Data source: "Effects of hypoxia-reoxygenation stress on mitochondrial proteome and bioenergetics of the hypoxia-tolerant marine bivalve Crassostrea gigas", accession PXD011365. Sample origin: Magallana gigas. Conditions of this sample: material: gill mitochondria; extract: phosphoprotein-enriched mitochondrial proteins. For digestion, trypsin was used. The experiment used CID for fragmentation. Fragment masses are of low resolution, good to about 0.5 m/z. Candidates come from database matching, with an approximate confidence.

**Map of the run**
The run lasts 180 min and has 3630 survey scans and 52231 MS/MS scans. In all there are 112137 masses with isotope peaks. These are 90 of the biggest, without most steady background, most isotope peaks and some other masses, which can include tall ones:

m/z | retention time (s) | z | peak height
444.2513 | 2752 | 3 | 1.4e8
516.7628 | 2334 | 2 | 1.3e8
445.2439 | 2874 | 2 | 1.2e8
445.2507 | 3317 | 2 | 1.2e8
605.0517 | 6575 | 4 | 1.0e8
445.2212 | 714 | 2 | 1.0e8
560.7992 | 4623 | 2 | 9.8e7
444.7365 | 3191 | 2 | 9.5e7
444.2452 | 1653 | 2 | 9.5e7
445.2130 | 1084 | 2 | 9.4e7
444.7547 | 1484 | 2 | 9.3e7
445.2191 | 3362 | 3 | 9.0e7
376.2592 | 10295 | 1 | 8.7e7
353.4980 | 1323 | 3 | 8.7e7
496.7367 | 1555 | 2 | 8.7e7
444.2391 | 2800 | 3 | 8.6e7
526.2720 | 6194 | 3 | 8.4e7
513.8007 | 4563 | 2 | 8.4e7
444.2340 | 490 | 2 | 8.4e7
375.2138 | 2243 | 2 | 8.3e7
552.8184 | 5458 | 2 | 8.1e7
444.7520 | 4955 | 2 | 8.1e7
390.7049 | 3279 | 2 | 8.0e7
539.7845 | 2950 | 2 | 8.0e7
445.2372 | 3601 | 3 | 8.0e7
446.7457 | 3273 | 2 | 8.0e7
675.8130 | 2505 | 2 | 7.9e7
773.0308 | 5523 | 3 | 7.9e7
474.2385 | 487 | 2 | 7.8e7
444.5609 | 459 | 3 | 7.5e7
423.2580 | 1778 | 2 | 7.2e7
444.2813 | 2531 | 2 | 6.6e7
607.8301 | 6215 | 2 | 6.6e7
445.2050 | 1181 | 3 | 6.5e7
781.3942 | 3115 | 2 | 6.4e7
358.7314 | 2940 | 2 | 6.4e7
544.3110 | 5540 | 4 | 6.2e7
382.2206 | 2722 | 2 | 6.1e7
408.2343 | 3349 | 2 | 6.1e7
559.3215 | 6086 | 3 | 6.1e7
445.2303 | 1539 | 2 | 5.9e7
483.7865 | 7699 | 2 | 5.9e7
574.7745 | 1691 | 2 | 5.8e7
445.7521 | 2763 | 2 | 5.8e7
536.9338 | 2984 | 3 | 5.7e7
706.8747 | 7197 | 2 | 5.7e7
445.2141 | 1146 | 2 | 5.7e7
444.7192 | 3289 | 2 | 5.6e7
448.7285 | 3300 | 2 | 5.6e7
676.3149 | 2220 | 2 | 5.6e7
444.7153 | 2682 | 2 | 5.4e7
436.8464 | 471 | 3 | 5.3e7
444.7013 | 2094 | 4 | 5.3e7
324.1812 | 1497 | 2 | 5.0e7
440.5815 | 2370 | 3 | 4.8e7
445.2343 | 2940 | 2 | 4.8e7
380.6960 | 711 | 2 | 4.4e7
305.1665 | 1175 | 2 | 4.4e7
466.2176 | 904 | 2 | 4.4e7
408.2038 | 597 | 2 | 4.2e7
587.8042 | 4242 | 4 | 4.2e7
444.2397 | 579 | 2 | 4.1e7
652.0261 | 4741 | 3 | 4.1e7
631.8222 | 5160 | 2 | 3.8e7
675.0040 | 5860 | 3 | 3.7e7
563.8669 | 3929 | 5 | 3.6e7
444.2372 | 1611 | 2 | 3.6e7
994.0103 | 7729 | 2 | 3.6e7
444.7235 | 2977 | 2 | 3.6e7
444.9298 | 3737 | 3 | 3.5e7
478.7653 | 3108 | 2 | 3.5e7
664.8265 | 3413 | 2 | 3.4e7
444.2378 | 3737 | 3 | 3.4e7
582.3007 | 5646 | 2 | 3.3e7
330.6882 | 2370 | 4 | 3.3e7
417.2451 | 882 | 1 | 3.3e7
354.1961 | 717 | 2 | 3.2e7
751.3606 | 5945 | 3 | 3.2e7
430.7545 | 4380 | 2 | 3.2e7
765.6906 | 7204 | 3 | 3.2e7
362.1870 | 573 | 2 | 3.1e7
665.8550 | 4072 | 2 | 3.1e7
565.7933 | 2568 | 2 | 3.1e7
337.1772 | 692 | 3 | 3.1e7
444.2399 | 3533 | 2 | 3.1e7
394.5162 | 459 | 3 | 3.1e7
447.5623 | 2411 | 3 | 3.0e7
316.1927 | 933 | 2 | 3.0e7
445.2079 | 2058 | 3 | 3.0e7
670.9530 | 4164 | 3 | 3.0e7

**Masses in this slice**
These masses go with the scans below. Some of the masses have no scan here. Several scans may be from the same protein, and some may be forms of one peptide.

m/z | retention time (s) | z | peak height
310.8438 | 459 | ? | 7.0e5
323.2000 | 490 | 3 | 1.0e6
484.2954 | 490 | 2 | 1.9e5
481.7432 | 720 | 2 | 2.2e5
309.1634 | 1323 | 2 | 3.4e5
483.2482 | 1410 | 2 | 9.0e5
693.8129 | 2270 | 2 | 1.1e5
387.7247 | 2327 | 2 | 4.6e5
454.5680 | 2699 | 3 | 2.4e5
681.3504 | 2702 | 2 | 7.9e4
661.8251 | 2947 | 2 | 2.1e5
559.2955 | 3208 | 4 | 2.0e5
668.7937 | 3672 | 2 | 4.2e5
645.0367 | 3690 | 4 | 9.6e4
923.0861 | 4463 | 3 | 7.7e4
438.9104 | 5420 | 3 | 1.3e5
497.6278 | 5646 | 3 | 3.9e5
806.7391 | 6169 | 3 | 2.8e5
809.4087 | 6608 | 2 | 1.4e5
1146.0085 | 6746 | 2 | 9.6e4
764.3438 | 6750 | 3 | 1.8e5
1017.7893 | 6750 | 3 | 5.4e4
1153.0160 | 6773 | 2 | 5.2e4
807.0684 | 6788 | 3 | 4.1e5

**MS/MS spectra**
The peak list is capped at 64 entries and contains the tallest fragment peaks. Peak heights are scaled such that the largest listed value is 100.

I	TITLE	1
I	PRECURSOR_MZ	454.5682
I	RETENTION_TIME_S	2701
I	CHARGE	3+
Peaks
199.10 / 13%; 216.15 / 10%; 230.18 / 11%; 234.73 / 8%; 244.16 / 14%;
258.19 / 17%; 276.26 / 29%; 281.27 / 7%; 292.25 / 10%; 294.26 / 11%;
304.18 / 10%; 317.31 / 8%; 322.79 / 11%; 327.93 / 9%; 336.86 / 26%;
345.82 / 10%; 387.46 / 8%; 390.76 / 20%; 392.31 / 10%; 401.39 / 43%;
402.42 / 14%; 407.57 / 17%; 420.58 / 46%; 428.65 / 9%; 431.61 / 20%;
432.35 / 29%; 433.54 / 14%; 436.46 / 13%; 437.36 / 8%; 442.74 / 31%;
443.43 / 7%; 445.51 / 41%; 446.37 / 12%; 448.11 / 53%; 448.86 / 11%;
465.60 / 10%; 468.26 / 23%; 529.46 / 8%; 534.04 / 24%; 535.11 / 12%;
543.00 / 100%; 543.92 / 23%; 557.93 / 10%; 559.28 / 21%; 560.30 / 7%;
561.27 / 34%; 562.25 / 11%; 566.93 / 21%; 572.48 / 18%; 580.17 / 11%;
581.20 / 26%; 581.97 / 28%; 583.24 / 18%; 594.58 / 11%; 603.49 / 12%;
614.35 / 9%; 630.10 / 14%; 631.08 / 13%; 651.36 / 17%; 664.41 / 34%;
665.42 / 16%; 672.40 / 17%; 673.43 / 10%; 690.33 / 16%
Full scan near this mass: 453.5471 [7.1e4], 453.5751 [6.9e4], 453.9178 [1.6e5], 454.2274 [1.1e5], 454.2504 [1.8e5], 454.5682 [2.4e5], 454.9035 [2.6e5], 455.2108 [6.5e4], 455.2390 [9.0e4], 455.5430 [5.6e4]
Best candidate: TKLSELEEQER
Reliability: 0.99
Source protein: Hsp90 chaperone protein kinase-targeting subunit (A0A8W8JDB6, Magallana gigas)
Peak labels:
230.18: b2
281.27: y4++
304.18: y2
336.86: b6++ or y5-H2O++
345.82: y5++
401.39: b7++
432.35: y3
448.86: parent-H2O+++
559.28: b5
560.30: b5 isotope
561.27: y4
562.25: y4 isotope
566.93: y9++
594.58: b10++
672.40: b6
673.43: b6 isotope
690.33: y5

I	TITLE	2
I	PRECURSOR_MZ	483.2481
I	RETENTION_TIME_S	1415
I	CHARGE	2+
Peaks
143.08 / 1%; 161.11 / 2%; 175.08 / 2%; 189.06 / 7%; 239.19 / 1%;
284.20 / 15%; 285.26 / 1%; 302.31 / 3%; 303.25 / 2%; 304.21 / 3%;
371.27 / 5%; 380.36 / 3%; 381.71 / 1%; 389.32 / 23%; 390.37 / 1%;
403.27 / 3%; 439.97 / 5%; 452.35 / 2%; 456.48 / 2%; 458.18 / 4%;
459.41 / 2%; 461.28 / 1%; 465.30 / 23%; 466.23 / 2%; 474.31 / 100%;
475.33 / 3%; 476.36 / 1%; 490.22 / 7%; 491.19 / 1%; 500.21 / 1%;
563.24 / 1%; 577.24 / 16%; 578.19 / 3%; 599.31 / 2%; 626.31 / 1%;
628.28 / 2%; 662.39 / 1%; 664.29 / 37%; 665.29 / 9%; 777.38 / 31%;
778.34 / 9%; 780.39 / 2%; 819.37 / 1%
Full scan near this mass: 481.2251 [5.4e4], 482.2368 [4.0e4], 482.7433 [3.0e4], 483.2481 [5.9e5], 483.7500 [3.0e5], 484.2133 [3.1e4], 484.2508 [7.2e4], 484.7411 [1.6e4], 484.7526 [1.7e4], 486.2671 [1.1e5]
Best candidate: STLSSSVER
Reliability: 0.99
Source protein: Actin, cytoplasmic (CGI_10022732, K1RU04, Magallana gigas)
Peak labels:
161.11: a2
175.08: y1
189.06: b2
284.20: b3-H2O
302.31: b3
304.21: y2
371.27: b4-H2O
380.36: y7-H2O++
389.32: y7++ or b4
403.27: y3
439.97: y8++
458.18: b5-H2O
474.31: parent-H2O++
490.22: y4
491.19: y4 isotope
563.24: b6
577.24: y5
578.19: y5 isotope
664.29: y6
665.29: y6 isotope
777.38: y7
778.34: y7 isotope

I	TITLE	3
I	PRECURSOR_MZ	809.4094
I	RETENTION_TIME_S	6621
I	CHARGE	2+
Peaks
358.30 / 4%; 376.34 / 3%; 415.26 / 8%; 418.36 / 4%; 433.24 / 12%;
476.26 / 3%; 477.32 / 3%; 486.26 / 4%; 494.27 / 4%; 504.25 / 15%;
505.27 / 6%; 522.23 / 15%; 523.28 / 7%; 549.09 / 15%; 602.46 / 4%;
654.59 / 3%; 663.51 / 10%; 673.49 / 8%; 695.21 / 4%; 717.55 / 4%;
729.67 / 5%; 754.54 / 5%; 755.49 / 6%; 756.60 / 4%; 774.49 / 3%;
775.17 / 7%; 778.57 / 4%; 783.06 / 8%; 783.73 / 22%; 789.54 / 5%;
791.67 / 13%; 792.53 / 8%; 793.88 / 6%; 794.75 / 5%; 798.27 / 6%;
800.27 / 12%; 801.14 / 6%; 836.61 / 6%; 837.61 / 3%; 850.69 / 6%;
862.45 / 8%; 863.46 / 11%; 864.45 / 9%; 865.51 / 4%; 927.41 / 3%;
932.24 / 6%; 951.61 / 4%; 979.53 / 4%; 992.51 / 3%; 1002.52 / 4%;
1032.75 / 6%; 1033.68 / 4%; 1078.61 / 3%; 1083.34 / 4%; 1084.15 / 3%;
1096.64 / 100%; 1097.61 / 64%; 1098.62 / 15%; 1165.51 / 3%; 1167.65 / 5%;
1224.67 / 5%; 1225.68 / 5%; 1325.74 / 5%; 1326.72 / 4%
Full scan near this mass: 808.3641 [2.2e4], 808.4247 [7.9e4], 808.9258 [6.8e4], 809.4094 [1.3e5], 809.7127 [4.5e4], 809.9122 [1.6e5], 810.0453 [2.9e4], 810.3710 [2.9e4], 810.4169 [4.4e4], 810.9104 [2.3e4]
Best candidate: EYTGAPYYAAISALK
Reliability: 0.99
Source protein: ATP-dependent (S)-NAD(P)H-hydrate dehydratase (A0A8W8LG65, Magallana gigas)
Peak labels:
376.34: b3-H2O
418.36: y4
433.24: b4-H2O
494.27: a5
504.25: b5-H2O
505.27: b5-H2O isotope
522.23: b5
523.28: b5 isotope
549.09: y10++
602.46: y6
663.51: y13++
673.49: y7
800.27: parent-H2O++
836.61: y8
837.61: y8 isotope
927.41: b8-H2O
1078.61: y10-H2O
1096.64: y10
1097.61: y10 isotope
1167.65: y11
1224.67: y12
1225.68: y12 isotope
1325.74: y13
1326.72: y13 isotope

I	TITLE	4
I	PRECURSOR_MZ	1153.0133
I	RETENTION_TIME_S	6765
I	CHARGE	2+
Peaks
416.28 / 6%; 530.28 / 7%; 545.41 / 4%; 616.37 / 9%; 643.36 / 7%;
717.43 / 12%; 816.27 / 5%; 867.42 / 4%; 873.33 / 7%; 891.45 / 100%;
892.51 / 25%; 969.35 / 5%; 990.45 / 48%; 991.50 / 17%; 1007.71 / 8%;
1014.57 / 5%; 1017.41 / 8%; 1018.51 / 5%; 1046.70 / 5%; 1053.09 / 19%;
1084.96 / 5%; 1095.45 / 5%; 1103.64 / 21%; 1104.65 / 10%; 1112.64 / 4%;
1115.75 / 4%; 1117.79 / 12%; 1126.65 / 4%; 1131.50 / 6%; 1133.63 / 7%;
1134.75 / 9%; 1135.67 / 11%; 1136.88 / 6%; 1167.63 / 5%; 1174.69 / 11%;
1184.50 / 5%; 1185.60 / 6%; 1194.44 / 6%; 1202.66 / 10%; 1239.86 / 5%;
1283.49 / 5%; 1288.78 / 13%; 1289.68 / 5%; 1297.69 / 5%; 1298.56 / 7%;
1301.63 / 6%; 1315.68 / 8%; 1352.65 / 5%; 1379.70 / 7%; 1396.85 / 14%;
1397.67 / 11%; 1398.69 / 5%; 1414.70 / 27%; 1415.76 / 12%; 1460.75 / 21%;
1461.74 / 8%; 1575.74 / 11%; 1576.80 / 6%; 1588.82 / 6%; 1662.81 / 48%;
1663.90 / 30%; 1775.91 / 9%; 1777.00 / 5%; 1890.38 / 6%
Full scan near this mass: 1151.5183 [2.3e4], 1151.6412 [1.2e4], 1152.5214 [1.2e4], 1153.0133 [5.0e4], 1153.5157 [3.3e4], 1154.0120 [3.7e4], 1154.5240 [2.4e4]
Best candidate: GEDDIISDGDNALVC[Propionamide]TAEGSPR
Reliability: 0.90
Source protein: ATP-dependent (S)-NAD(P)H-hydrate dehydratase (A0A8W8LG65, Magallana gigas)
Peak labels:
416.28: y4
530.28: b5
545.41: y5
616.37: y6
643.36: b6
717.43: y7
891.45: y8
892.51: y8 isotope
990.45: y9
991.50: y9 isotope
1017.41: b10
1018.51: b10 isotope
1103.64: y10
1104.65: y10 isotope
1131.50: b11
1174.69: y11
1184.50: b12-H2O
1185.60: b12-NH3
1202.66: b12
1288.78: y12
1289.68: y12 isotope
1297.69: b13-H2O
1298.56: b13-NH3
1315.68: b13
1414.70: b14
1415.76: b14 isotope
1460.75: y14
1461.74: y14 isotope
1575.74: y15
1576.80: y15 isotope
1588.82: b15
1662.81: y16
1663.90: y16 isotope
1775.91: y17
1777.00: y17 isotope

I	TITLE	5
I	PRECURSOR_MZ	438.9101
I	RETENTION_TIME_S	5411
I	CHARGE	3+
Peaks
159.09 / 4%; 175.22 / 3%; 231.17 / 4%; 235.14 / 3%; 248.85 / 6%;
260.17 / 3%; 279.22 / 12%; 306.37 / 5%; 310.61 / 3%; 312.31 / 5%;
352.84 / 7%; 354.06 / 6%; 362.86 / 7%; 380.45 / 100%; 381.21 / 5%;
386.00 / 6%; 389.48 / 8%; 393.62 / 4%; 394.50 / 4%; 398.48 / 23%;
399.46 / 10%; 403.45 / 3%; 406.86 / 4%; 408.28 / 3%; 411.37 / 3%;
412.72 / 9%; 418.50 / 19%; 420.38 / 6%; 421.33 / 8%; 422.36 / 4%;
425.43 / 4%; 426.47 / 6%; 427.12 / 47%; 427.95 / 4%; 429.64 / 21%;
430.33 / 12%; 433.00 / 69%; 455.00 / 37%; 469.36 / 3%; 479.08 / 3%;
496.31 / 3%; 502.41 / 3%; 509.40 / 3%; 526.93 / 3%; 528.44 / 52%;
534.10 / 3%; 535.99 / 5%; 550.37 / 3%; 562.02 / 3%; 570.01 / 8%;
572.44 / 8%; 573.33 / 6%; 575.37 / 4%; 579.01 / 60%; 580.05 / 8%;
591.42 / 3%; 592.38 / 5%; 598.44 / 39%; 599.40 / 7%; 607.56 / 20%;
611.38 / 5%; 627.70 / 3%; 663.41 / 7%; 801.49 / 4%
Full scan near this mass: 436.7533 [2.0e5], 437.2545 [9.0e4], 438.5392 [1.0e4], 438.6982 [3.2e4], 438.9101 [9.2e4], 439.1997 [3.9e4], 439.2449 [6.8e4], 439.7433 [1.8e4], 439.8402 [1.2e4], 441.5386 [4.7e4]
Best candidate: TGTFIALDALHR
Reliability: 0.99
Source protein: protein-tyrosine-phosphatase (A0A8W8NRG3, Magallana gigas)
Peak labels:
159.09: b2
175.22: y1
260.17: b3
312.31: y2
362.86: y6++
398.48: y7++
433.00: parent-H2O+++
455.00: y8++
496.31: y4
528.44: y9++
570.01: y10-H2O++
579.01: y10++
591.42: b6
598.44: y11-H2O++
607.56: y11++
611.38: y5

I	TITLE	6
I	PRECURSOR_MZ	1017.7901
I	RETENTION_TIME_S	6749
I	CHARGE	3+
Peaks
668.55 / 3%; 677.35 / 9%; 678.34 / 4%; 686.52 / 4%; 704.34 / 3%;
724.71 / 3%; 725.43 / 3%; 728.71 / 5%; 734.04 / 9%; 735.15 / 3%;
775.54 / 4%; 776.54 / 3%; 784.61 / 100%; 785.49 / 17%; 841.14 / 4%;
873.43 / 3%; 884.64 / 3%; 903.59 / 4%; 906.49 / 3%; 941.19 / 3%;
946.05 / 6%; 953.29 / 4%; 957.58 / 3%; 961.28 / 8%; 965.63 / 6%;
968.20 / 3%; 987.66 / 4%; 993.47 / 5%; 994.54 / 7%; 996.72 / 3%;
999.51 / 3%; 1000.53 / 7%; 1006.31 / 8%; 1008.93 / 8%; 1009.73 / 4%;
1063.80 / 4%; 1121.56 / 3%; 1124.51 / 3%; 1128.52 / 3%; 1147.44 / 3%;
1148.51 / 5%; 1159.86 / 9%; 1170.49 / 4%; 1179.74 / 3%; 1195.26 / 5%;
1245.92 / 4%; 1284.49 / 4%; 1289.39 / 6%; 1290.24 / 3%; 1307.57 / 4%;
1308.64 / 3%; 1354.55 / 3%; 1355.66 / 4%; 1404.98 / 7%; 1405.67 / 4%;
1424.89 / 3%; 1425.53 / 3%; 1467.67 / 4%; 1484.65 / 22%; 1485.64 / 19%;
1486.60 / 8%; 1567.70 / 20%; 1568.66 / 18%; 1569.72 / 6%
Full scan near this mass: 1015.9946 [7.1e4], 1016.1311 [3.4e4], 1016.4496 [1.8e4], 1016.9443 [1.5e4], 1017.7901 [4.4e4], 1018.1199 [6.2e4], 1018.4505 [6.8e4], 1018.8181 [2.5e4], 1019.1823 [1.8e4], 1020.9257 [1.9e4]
Best candidate: DTDKGFTEEFNSIPYGEQSDINC[Carbamidomethyl]TVGK
Reliability: 0.90
Source protein: protein-tyrosine-phosphatase (A0A8W8NRG3, Magallana gigas)
Peak labels:
677.35: b12-H2O++
734.04: b13-H2O++
784.61: y14++
841.14: y15++
884.64: y16++
906.49: y8
993.47: y9
1006.31: b9-NH3 or y18-H2O++
1121.56: y10
1170.49: b10
1284.49: b11
1307.57: y12
1308.64: y12 isotope
1354.55: b12-NH3
1484.65: b13
1485.64: b13 isotope
1567.70: y14
1568.66: y14 isotope

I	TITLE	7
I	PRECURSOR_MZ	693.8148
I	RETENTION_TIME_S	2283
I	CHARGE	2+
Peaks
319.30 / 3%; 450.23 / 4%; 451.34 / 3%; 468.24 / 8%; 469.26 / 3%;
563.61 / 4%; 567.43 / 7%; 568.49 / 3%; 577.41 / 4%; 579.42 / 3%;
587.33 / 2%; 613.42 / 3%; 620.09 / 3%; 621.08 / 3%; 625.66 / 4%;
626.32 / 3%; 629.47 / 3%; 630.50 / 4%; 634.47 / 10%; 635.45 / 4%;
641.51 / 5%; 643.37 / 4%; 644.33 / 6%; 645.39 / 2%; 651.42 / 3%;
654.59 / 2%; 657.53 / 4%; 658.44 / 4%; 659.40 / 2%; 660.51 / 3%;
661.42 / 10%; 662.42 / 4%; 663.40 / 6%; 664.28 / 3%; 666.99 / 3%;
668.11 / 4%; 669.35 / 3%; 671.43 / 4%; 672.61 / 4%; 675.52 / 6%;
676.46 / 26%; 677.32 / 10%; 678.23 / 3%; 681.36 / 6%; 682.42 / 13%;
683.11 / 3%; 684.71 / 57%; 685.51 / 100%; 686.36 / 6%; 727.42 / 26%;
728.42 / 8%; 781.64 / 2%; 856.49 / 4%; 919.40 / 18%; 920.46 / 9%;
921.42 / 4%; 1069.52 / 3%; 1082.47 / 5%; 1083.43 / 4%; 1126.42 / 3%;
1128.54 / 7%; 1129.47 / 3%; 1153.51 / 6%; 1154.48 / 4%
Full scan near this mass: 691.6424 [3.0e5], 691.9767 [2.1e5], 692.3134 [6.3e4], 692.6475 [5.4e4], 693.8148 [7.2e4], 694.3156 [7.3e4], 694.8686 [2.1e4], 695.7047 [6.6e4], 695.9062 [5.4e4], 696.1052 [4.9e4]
Best candidate: STMKEENVYANT
Reliability: 0.99
Source protein: protein-tyrosine-phosphatase (A0A8W8NRG3, Magallana gigas)
Peak labels:
450.23: y4-H2O
468.24: y4
469.26: y4 isotope
567.43: y5
568.49: y5 isotope
634.47: b11++
663.40: y6-H2O
681.36: y6
684.71: parent-H2O++
919.40: b8
920.46: b8 isotope
1082.47: b9
1083.43: b9 isotope
1153.51: b10
1154.48: b10 isotope

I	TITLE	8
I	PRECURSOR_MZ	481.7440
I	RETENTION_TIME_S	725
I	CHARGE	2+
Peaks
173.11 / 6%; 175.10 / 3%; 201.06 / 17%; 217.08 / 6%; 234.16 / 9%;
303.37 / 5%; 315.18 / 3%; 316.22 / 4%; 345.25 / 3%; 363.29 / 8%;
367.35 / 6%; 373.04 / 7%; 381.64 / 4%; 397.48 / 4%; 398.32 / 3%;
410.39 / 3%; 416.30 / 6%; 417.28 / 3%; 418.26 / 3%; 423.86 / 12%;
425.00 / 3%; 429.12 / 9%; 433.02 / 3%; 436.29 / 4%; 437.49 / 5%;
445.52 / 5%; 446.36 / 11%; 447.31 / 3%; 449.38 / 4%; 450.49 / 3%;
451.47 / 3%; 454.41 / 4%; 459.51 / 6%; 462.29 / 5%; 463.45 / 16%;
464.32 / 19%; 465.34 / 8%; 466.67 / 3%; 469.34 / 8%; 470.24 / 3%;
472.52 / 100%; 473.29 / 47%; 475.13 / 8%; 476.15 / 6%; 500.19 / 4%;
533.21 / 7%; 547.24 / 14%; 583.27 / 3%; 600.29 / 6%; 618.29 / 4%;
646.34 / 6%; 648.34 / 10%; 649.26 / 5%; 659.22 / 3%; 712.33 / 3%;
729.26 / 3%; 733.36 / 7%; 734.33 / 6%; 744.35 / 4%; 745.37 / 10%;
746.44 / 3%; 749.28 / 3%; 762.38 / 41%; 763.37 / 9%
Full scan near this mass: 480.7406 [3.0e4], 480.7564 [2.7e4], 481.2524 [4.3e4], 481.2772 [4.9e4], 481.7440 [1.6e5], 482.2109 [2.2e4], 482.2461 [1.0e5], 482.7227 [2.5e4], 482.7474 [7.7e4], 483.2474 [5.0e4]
Best candidate: AENTALESK
Reliability: 0.99
Source protein: MICOS complex subunit MIC60 (CGI_10028115, K1QNN9, Magallana gigas)
Peak labels:
173.11: a2
201.06: b2
217.08: y2-NH3
234.16: y2
315.18: b3
363.29: y3
416.30: b4
446.36: y8++
472.52: parent-H2O++
547.24: y5
583.27: b6-NH3
600.29: b6
648.34: y6
649.26: y6 isotope
712.33: b7-NH3
729.26: b7
744.35: y7-H2O
745.37: y7-NH3
746.44: y7-NH3 isotope
762.38: y7
763.37: y7 isotope

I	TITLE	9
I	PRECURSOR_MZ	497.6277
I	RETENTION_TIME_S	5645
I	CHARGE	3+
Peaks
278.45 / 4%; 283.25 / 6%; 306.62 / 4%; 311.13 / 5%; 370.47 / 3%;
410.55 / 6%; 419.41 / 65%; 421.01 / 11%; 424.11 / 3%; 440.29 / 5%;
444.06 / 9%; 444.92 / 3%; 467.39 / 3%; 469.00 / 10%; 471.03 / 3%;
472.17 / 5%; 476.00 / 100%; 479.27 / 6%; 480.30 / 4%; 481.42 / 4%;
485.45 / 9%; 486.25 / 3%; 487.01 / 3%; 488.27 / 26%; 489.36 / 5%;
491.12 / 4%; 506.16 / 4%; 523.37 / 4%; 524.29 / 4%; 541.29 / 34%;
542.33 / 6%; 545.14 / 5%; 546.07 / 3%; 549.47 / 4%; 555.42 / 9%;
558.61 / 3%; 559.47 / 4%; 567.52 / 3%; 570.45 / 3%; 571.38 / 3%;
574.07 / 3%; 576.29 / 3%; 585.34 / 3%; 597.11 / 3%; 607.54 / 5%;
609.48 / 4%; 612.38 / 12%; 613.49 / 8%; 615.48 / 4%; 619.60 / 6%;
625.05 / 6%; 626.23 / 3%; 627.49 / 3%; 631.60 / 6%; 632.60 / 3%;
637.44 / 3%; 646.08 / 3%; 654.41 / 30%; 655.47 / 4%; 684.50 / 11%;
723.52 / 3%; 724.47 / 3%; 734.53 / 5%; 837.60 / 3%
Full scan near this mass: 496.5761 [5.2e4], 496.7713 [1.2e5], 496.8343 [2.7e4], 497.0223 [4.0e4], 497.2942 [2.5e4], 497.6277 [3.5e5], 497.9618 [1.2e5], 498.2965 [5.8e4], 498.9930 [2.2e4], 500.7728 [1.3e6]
Best candidate: LGQEILPQGPVALR
Reliability: 0.90
Source protein: Methylglutaconyl-CoA hydratase, mitochondrial (A0A8W8M5C1, Magallana gigas)
Peak labels:
419.41: y8++
469.00: b9++
476.00: y9++
541.29: b5
542.33: b5 isotope
555.42: y5
612.38: y6
654.41: b6
655.47: b6 isotope
837.60: y8

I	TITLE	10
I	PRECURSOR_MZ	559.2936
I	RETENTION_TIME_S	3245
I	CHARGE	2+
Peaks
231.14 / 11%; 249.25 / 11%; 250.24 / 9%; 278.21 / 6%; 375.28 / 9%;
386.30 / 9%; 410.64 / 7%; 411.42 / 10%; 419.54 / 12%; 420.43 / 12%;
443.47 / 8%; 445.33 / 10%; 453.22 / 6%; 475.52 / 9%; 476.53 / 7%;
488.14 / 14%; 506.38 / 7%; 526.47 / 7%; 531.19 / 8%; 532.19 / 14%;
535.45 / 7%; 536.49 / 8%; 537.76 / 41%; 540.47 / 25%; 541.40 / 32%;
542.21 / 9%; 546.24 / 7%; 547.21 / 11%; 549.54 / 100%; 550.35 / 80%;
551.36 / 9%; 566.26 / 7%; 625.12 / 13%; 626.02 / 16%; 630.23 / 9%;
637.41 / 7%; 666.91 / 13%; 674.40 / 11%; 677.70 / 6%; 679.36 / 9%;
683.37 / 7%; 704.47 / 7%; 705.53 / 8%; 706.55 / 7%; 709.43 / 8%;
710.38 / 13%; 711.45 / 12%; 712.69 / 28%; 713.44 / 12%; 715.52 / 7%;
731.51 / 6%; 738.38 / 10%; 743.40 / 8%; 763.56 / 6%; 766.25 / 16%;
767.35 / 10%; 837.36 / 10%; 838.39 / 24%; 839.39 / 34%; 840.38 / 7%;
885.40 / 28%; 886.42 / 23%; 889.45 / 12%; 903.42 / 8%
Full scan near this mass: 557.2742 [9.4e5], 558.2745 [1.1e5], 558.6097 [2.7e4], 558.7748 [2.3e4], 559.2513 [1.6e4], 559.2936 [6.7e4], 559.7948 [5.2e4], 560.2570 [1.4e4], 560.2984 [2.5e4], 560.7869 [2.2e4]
Best candidate: DLSQSVINNK
Reliability: 0.40
Source protein: Serine/threonine-protein kinase 11-interacting protein (A0A8W8N877, Magallana gigas), if the peptide is right
Peak labels:
375.28: y3
445.33: y8++
488.14: y4
531.19: b5
630.23: b6
674.40: y6
743.40: b7
839.39: b8-H2O
889.45: y8

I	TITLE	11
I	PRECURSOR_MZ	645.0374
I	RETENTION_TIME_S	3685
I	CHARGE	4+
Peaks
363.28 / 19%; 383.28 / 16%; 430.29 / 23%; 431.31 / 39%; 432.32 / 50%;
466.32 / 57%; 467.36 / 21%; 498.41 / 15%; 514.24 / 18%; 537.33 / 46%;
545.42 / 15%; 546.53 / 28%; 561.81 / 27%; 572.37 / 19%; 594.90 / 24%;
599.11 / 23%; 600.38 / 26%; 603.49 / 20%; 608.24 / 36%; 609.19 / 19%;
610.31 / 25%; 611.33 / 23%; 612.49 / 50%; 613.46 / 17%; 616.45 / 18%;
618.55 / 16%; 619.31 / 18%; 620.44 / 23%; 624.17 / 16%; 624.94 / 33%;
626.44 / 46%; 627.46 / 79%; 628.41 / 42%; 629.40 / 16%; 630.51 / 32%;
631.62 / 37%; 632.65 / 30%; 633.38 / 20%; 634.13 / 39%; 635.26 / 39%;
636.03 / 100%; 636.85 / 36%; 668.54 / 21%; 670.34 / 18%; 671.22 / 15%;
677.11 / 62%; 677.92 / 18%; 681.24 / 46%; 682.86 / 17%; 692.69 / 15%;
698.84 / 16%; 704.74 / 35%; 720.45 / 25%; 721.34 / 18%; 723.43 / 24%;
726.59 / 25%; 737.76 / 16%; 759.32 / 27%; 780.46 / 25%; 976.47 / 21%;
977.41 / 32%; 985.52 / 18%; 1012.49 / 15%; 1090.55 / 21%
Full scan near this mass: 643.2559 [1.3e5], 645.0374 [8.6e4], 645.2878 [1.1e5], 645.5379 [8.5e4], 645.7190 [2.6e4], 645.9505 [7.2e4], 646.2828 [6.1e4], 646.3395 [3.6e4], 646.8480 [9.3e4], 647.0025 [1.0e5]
Best candidate: EAAEMGVVNHSVEQNSDGDAAYQR
Reliability: 0.90
Source protein: Methylglutaconyl-CoA hydratase, mitochondrial (A0A8W8M5C1, Magallana gigas)
Peak labels:
383.28: b4-H2O
466.32: y3
467.36: y3 isotope
514.24: b5-H2O
537.33: y4
608.24: y5
609.19: y5 isotope
668.54: b13-H2O++ or y12-H2O++
670.34: b7-H2O
682.86: y19+++
723.43: y6
780.46: y7
985.52: b19++

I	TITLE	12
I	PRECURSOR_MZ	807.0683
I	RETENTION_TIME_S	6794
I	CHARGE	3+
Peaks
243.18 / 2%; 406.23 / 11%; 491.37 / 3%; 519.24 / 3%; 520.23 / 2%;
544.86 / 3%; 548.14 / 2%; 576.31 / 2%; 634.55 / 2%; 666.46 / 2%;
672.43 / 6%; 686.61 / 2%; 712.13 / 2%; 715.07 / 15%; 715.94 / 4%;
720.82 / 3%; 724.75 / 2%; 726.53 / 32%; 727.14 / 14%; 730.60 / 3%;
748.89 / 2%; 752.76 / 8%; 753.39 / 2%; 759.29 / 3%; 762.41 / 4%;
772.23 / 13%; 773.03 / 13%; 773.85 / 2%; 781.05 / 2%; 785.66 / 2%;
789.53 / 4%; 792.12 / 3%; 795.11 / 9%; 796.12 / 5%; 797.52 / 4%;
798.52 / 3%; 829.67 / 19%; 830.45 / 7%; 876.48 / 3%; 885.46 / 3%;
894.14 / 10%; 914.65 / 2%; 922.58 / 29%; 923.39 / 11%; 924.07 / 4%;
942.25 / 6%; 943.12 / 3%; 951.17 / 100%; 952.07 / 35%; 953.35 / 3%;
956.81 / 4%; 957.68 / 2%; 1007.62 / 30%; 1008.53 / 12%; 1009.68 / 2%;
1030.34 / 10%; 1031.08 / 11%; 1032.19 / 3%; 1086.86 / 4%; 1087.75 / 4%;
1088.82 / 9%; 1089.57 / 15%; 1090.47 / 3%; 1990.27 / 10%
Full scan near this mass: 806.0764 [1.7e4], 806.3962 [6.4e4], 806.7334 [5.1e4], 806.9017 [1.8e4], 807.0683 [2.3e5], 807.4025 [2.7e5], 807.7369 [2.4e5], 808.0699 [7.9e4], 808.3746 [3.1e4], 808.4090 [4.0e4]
Best candidate: LEYLGGENN[Deamidated]GIAVISMERPEAR
Reliability: 0.80
Source protein: Methylglutaconyl-CoA hydratase, mitochondrial (A0A8W8M5C1, Magallana gigas), if the peptide is right
Peak labels:
243.18: b2
406.23: b3
491.37: a4
519.24: b4
544.86: y9++
576.31: b5
634.55: y18+++
715.07: y13++
726.53: y20+++
762.41: b7
772.23: y14++
829.67: y15++
876.48: b8
894.14: y16++
922.58: y17++
951.17: y18++
1007.62: y19++
1030.34: b10-H2O
1088.82: y20++ or y9

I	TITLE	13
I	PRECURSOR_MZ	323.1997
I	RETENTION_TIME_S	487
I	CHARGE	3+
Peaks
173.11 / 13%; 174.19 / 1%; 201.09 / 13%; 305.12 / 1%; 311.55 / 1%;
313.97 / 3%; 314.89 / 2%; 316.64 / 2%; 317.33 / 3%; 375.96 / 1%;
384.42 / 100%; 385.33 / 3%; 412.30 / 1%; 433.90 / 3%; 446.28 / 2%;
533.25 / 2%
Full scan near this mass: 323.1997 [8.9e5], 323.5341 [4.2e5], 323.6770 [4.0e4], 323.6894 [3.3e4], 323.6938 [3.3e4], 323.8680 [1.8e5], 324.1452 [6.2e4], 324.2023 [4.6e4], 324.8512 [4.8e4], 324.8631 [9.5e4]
Best candidate: TVINKPAPK
Reliability: 0.90
Source protein: Hsp90 chaperone protein kinase-targeting subunit (A0A8W8JDB6, Magallana gigas)
Peak labels:
173.11: a2
201.09: b2
313.97: b3
317.33: parent-H2O+++
384.42: y7++
433.90: y8++

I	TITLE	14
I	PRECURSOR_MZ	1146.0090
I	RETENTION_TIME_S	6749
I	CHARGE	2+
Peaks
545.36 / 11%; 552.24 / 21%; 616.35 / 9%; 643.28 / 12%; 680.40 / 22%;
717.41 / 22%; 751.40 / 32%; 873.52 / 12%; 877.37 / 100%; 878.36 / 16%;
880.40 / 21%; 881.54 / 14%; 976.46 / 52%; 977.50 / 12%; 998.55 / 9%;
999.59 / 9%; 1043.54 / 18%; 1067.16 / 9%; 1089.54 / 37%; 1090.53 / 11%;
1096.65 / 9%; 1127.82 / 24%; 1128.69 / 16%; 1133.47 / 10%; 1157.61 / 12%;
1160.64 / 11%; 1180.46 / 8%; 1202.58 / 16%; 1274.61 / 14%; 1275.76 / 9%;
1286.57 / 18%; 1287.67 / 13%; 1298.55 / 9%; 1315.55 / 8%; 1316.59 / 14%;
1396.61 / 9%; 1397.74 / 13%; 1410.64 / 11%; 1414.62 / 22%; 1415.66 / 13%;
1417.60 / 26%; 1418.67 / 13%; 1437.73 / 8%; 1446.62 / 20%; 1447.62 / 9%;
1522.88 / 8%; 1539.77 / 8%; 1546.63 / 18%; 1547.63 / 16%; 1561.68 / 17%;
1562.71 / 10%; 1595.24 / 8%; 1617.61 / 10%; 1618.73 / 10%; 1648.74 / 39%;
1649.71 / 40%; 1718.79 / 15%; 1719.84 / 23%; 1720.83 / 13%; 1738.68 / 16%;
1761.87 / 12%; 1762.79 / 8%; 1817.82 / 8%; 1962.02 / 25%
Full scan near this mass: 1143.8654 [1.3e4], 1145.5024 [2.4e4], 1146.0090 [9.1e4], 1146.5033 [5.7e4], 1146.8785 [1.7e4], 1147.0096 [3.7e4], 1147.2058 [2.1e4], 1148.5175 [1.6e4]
Relative to scan 4, this peptide measures about 14.01 Da lighter. The peaks in common include scan 4's b6, b12, b13, b14, y5, y6 and y7. Shifted by that mass: that scan's y8 to 877.37, y9 to 976.46, y10 to 1089.54, y11 to 1160.64, y12 to 1274.61.
Best candidate: GEDDIISDGDNALVC[Carbamidomethyl]TAEGSPR
Reliability: 0.99
Source protein: ATP-dependent (S)-NAD(P)H-hydrate dehydratase (A0A8W8LG65, Magallana gigas)
Peak labels:
545.36: y5
616.35: y6
643.28: b6
717.41: y7
877.37: y8
878.36: y8 isotope
976.46: y9
977.50: y9 isotope
1089.54: y10
1090.53: y10 isotope
1160.64: y11
1202.58: b12
1274.61: y12
1275.76: y12 isotope
1298.55: b13-NH3
1315.55: b13
1396.61: b14-H2O
1414.62: b14
1415.66: b14 isotope
1446.62: y14
1447.62: y14 isotope
1546.63: a15
1561.68: y15
1562.71: y15 isotope
1648.74: y16
1649.71: y16 isotope
1718.79: a17
1761.87: y17
1762.79: y17 isotope

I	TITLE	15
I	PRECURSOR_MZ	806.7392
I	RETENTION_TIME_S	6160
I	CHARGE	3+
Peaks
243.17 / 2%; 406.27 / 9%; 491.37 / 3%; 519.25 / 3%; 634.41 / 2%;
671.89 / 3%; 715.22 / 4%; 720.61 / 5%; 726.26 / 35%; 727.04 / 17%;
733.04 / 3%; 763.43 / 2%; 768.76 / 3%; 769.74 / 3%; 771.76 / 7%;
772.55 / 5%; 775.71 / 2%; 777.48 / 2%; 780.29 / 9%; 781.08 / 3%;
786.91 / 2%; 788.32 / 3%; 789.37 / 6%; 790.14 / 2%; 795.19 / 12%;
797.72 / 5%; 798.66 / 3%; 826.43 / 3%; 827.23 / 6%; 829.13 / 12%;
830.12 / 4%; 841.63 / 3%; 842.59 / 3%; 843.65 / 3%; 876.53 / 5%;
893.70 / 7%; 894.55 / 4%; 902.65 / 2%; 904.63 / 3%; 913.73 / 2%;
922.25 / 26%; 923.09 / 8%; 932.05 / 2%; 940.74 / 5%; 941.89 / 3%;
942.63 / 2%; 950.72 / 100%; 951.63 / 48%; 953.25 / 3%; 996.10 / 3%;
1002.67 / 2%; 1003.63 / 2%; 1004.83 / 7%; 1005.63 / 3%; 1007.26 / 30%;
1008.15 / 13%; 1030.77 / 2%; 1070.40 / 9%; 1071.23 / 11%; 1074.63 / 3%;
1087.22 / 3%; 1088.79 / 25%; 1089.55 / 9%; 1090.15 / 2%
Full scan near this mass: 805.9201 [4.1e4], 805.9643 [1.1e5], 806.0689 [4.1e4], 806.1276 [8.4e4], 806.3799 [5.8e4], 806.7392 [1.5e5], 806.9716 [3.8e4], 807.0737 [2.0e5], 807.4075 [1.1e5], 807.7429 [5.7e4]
Best candidate: LEYLGGENNGIAVISMERPEAR
Reliability: 0.90
Source protein: Methylglutaconyl-CoA hydratase, mitochondrial (A0A8W8M5C1, Magallana gigas)
Peak labels:
243.17: b2
406.27: b3
519.25: b4
726.26: y20+++
829.13: y15++
876.53: b8
922.25: y17++
950.72: y18++
1007.26: y19++
1070.40: y9-H2O
1087.22: b20++
1088.79: y20++ or y9

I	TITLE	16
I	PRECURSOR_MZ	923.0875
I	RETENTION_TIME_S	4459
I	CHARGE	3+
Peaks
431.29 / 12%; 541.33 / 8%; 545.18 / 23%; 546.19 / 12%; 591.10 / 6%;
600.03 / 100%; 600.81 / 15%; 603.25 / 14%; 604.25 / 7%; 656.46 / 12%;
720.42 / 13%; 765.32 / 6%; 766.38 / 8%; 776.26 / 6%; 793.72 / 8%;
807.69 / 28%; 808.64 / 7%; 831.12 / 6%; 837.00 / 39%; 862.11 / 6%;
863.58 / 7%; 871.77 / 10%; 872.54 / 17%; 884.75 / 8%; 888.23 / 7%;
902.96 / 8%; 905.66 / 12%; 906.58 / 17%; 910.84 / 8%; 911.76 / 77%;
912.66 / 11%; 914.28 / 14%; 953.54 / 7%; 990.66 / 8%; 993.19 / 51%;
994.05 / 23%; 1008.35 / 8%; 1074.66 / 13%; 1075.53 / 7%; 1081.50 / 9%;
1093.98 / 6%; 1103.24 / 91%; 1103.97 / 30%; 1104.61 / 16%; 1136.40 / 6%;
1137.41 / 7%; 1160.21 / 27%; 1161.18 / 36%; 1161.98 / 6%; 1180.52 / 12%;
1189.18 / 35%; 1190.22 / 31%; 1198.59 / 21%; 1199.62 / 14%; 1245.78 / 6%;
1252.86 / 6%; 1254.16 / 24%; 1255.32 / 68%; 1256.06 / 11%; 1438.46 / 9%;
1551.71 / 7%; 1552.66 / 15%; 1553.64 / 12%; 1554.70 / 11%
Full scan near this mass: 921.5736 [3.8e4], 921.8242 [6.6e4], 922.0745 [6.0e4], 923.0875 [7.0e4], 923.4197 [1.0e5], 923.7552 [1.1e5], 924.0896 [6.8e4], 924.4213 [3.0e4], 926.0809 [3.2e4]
Best candidate: QMMGDGYNQEC[Propionamide]QIPLKEQGDGQKV
Reliability: 0.75
Source protein: Sodium-and chloride-dependent glycine transporter 2 (A0A8W8L0F0, Magallana gigas), if the peptide is right
Peak labels:
431.29: y4
545.18: b5-H2O
600.03: y11++
603.25: y6
604.25: y6 isotope
656.46: y12++
720.42: y13++
765.32: b7-H2O
766.38: b7-NH3
776.26: b13-H2O++
807.69: y14++
837.00: y22+++
871.77: y15++
993.19: y17++
1008.35: b9-NH3
1093.98: y19-H2O++
1103.24: y19++
1136.40: b10-H2O
1137.41: b10-NH3
1189.18: y21++
1198.59: y11
1199.62: y11 isotope
1245.78: y22-H2O++
1438.46: b12-H2O
1551.71: b13-H2O

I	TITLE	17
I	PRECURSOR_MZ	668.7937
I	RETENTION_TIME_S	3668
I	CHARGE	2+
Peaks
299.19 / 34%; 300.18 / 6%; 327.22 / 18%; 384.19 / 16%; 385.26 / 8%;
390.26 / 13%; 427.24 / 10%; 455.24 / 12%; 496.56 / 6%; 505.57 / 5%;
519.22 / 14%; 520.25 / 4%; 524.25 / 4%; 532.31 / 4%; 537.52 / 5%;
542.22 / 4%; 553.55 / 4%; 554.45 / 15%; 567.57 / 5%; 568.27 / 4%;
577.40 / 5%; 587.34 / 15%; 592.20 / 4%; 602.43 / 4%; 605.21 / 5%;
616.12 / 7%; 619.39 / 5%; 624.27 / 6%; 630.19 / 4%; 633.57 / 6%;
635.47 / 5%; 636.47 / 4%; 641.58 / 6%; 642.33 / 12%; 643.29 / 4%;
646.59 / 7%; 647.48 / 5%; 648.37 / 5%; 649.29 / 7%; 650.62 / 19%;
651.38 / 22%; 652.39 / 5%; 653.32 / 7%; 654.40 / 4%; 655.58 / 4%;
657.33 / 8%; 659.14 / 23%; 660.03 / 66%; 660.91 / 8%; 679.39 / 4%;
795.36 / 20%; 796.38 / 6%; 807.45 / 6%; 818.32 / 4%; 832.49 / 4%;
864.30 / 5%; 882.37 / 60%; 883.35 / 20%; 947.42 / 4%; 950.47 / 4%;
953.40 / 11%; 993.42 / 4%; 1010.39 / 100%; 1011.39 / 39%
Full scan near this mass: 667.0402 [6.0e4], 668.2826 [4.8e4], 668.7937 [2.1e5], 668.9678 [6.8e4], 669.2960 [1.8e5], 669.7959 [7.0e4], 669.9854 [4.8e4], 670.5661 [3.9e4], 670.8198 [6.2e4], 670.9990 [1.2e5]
Best candidate: YYGASEFETNR
Reliability: 0.99
Source protein: ATP-binding cassette sub-family B member 6 (A0A8W8M8S6, Magallana gigas)
Peak labels:
299.19: a2
327.22: b2
384.19: b3
390.26: y3
427.24: a4
455.24: b4
519.22: y4
520.25: y4 isotope
524.25: b5-H2O
542.22: b5
587.34: y10++
649.29: y5-NH3
653.32: b6-H2O
660.03: parent-H2O++
795.36: y6
796.38: y6 isotope
818.32: b7
864.30: y7-H2O
882.37: y7
883.35: y7 isotope
947.42: b8
953.40: y8
993.42: y9-NH3
1010.39: y9
1011.39: y9 isotope

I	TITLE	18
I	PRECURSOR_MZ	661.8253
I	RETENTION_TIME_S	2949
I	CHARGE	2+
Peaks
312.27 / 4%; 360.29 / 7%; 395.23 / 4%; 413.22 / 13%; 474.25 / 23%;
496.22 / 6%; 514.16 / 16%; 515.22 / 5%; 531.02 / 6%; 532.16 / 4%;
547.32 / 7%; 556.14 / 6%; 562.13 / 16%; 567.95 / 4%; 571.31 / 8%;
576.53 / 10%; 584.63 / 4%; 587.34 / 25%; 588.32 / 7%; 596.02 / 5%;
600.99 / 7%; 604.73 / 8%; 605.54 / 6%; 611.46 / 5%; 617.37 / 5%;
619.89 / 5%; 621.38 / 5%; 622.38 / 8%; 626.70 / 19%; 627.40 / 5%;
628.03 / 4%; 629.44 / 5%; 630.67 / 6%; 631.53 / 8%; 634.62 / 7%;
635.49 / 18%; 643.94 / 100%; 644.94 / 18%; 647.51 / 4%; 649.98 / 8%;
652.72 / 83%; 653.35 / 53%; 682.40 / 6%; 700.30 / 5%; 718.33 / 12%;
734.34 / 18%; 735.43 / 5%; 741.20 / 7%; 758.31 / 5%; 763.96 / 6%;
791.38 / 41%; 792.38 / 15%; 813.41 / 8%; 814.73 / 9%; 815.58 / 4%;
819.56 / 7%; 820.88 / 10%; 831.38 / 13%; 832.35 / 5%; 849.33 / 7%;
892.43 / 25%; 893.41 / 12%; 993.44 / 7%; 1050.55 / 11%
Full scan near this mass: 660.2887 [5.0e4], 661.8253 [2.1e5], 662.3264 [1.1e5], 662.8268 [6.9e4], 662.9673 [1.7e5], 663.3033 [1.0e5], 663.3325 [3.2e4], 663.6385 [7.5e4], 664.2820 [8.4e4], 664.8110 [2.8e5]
Best candidate: GGGTGTTGFLNNAR
Reliability: 0.99
Source protein: ATP-binding cassette sub-family B member 6 (A0A8W8M8S6, Magallana gigas)
Peak labels:
312.27: b5-H2O
360.29: y3
413.22: b6-H2O
474.25: y4
514.16: b7-H2O
515.22: b7-H2O isotope
571.31: b8-H2O
576.53: y11++
587.34: y5
588.32: y5 isotope
652.72: parent-H2O++
718.33: b9-H2O
734.34: y6
735.43: y6 isotope
791.38: y7
792.38: y7 isotope
831.38: b10-H2O
832.35: b10-H2O isotope
849.33: b10
892.43: y8
893.41: y8 isotope
993.44: y9
1050.55: y10

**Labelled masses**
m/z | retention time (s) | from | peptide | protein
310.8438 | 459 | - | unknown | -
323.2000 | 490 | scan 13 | TVINKPAPK | Hsp90 chaperone protein kinase-targeting subunit (A0A8W8JDB6)
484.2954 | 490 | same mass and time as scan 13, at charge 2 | TVINKPAPK | Hsp90 chaperone protein kinase-targeting subunit (A0A8W8JDB6)
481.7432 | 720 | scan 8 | AENTALESK | MICOS complex subunit MIC60 (K1QNN9)
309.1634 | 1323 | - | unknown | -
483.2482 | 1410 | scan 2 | STLSSSVER | Actin, cytoplasmic (K1RU04)
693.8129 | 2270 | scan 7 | STMKEENVYANT | protein-tyrosine-phosphatase (A0A8W8NRG3)
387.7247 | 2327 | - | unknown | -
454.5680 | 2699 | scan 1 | TKLSELEEQER | Hsp90 chaperone protein kinase-targeting subunit (A0A8W8JDB6)
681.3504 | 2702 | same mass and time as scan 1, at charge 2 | TKLSELEEQER | Hsp90 chaperone protein kinase-targeting subunit (A0A8W8JDB6)
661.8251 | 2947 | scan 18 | GGGTGTTGFLNNAR | ATP-binding cassette sub-family B member 6 (A0A8W8M8S6)
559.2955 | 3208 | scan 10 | DLSQSVINNK (only a guess) | Serine/threonine-protein kinase 11-interacting protein (A0A8W8N877), if the peptide is right
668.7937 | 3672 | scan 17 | YYGASEFETNR | ATP-binding cassette sub-family B member 6 (A0A8W8M8S6)
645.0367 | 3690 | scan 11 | EAAEMGVVNHSVEQNSDGDAAYQR | Methylglutaconyl-CoA hydratase, mitochondrial (A0A8W8M5C1)
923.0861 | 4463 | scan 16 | QMMGDGYNQEC[Propionamide]QIPLKEQGDGQKV (uncertain) | Sodium-and chloride-dependent glycine transporter 2 (A0A8W8L0F0), if the peptide is right
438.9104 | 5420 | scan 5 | TGTFIALDALHR | protein-tyrosine-phosphatase (A0A8W8NRG3)
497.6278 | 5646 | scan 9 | LGQEILPQGPVALR | Methylglutaconyl-CoA hydratase, mitochondrial (A0A8W8M5C1)
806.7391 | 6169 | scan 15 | LEYLGGENNGIAVISMERPEAR | Methylglutaconyl-CoA hydratase, mitochondrial (A0A8W8M5C1)
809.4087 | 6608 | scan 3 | EYTGAPYYAAISALK | ATP-dependent (S)-NAD(P)H-hydrate dehydratase (A0A8W8LG65)
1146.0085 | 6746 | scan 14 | GEDDIISDGDNALVC[Carbamidomethyl]TAEGSPR | ATP-dependent (S)-NAD(P)H-hydrate dehydratase (A0A8W8LG65)
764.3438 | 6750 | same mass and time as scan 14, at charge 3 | GEDDIISDGDNALVC[Carbamidomethyl]TAEGSPR | ATP-dependent (S)-NAD(P)H-hydrate dehydratase (A0A8W8LG65)
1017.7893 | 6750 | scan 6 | DTDKGFTEEFNSIPYGEQSDINC[Carbamidomethyl]TVGK | protein-tyrosine-phosphatase (A0A8W8NRG3)
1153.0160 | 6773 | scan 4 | GEDDIISDGDNALVC[Propionamide]TAEGSPR | ATP-dependent (S)-NAD(P)H-hydrate dehydratase (A0A8W8LG65)
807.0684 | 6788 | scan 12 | LEYLGGENN[Deamidated]GIAVISMERPEAR (uncertain) | Methylglutaconyl-CoA hydratase, mitochondrial (A0A8W8M5C1), if the peptide is right

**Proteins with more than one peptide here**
- Scans 1 and 13: 2 peptides of Hsp90 chaperone protein kinase-targeting subunit (A0A8W8JDB6, Magallana gigas). These scans cover residues 86-96 and 127-135 of its 369 residues.
- Scans 3, 4 and 14: 2 peptides of ATP-dependent (S)-NAD(P)H-hydrate dehydratase (A0A8W8LG65, Magallana gigas). These scans cover residues 70-84 and 233-254 of its 312 residues.
- Scans 5, 6 and 7: 3 peptides of protein-tyrosine-phosphatase (A0A8W8NRG3, Magallana gigas). These scans cover residues 409-435, 618-629 and 962-973 of its 973 residues.
- Scans 9, 11 and 15: 3 peptides of Methylglutaconyl-CoA hydratase, mitochondrial (A0A8W8M5C1, Magallana gigas). These scans cover residues 45-66, 213-236 and 240-253 of its 305 residues. Scan 12 may belong here too.
- Scans 17 and 18: 2 peptides of ATP-binding cassette sub-family B member 6 (A0A8W8M8S6, Magallana gigas). These scans cover residues 339-352 and 487-497 of its 879 residues.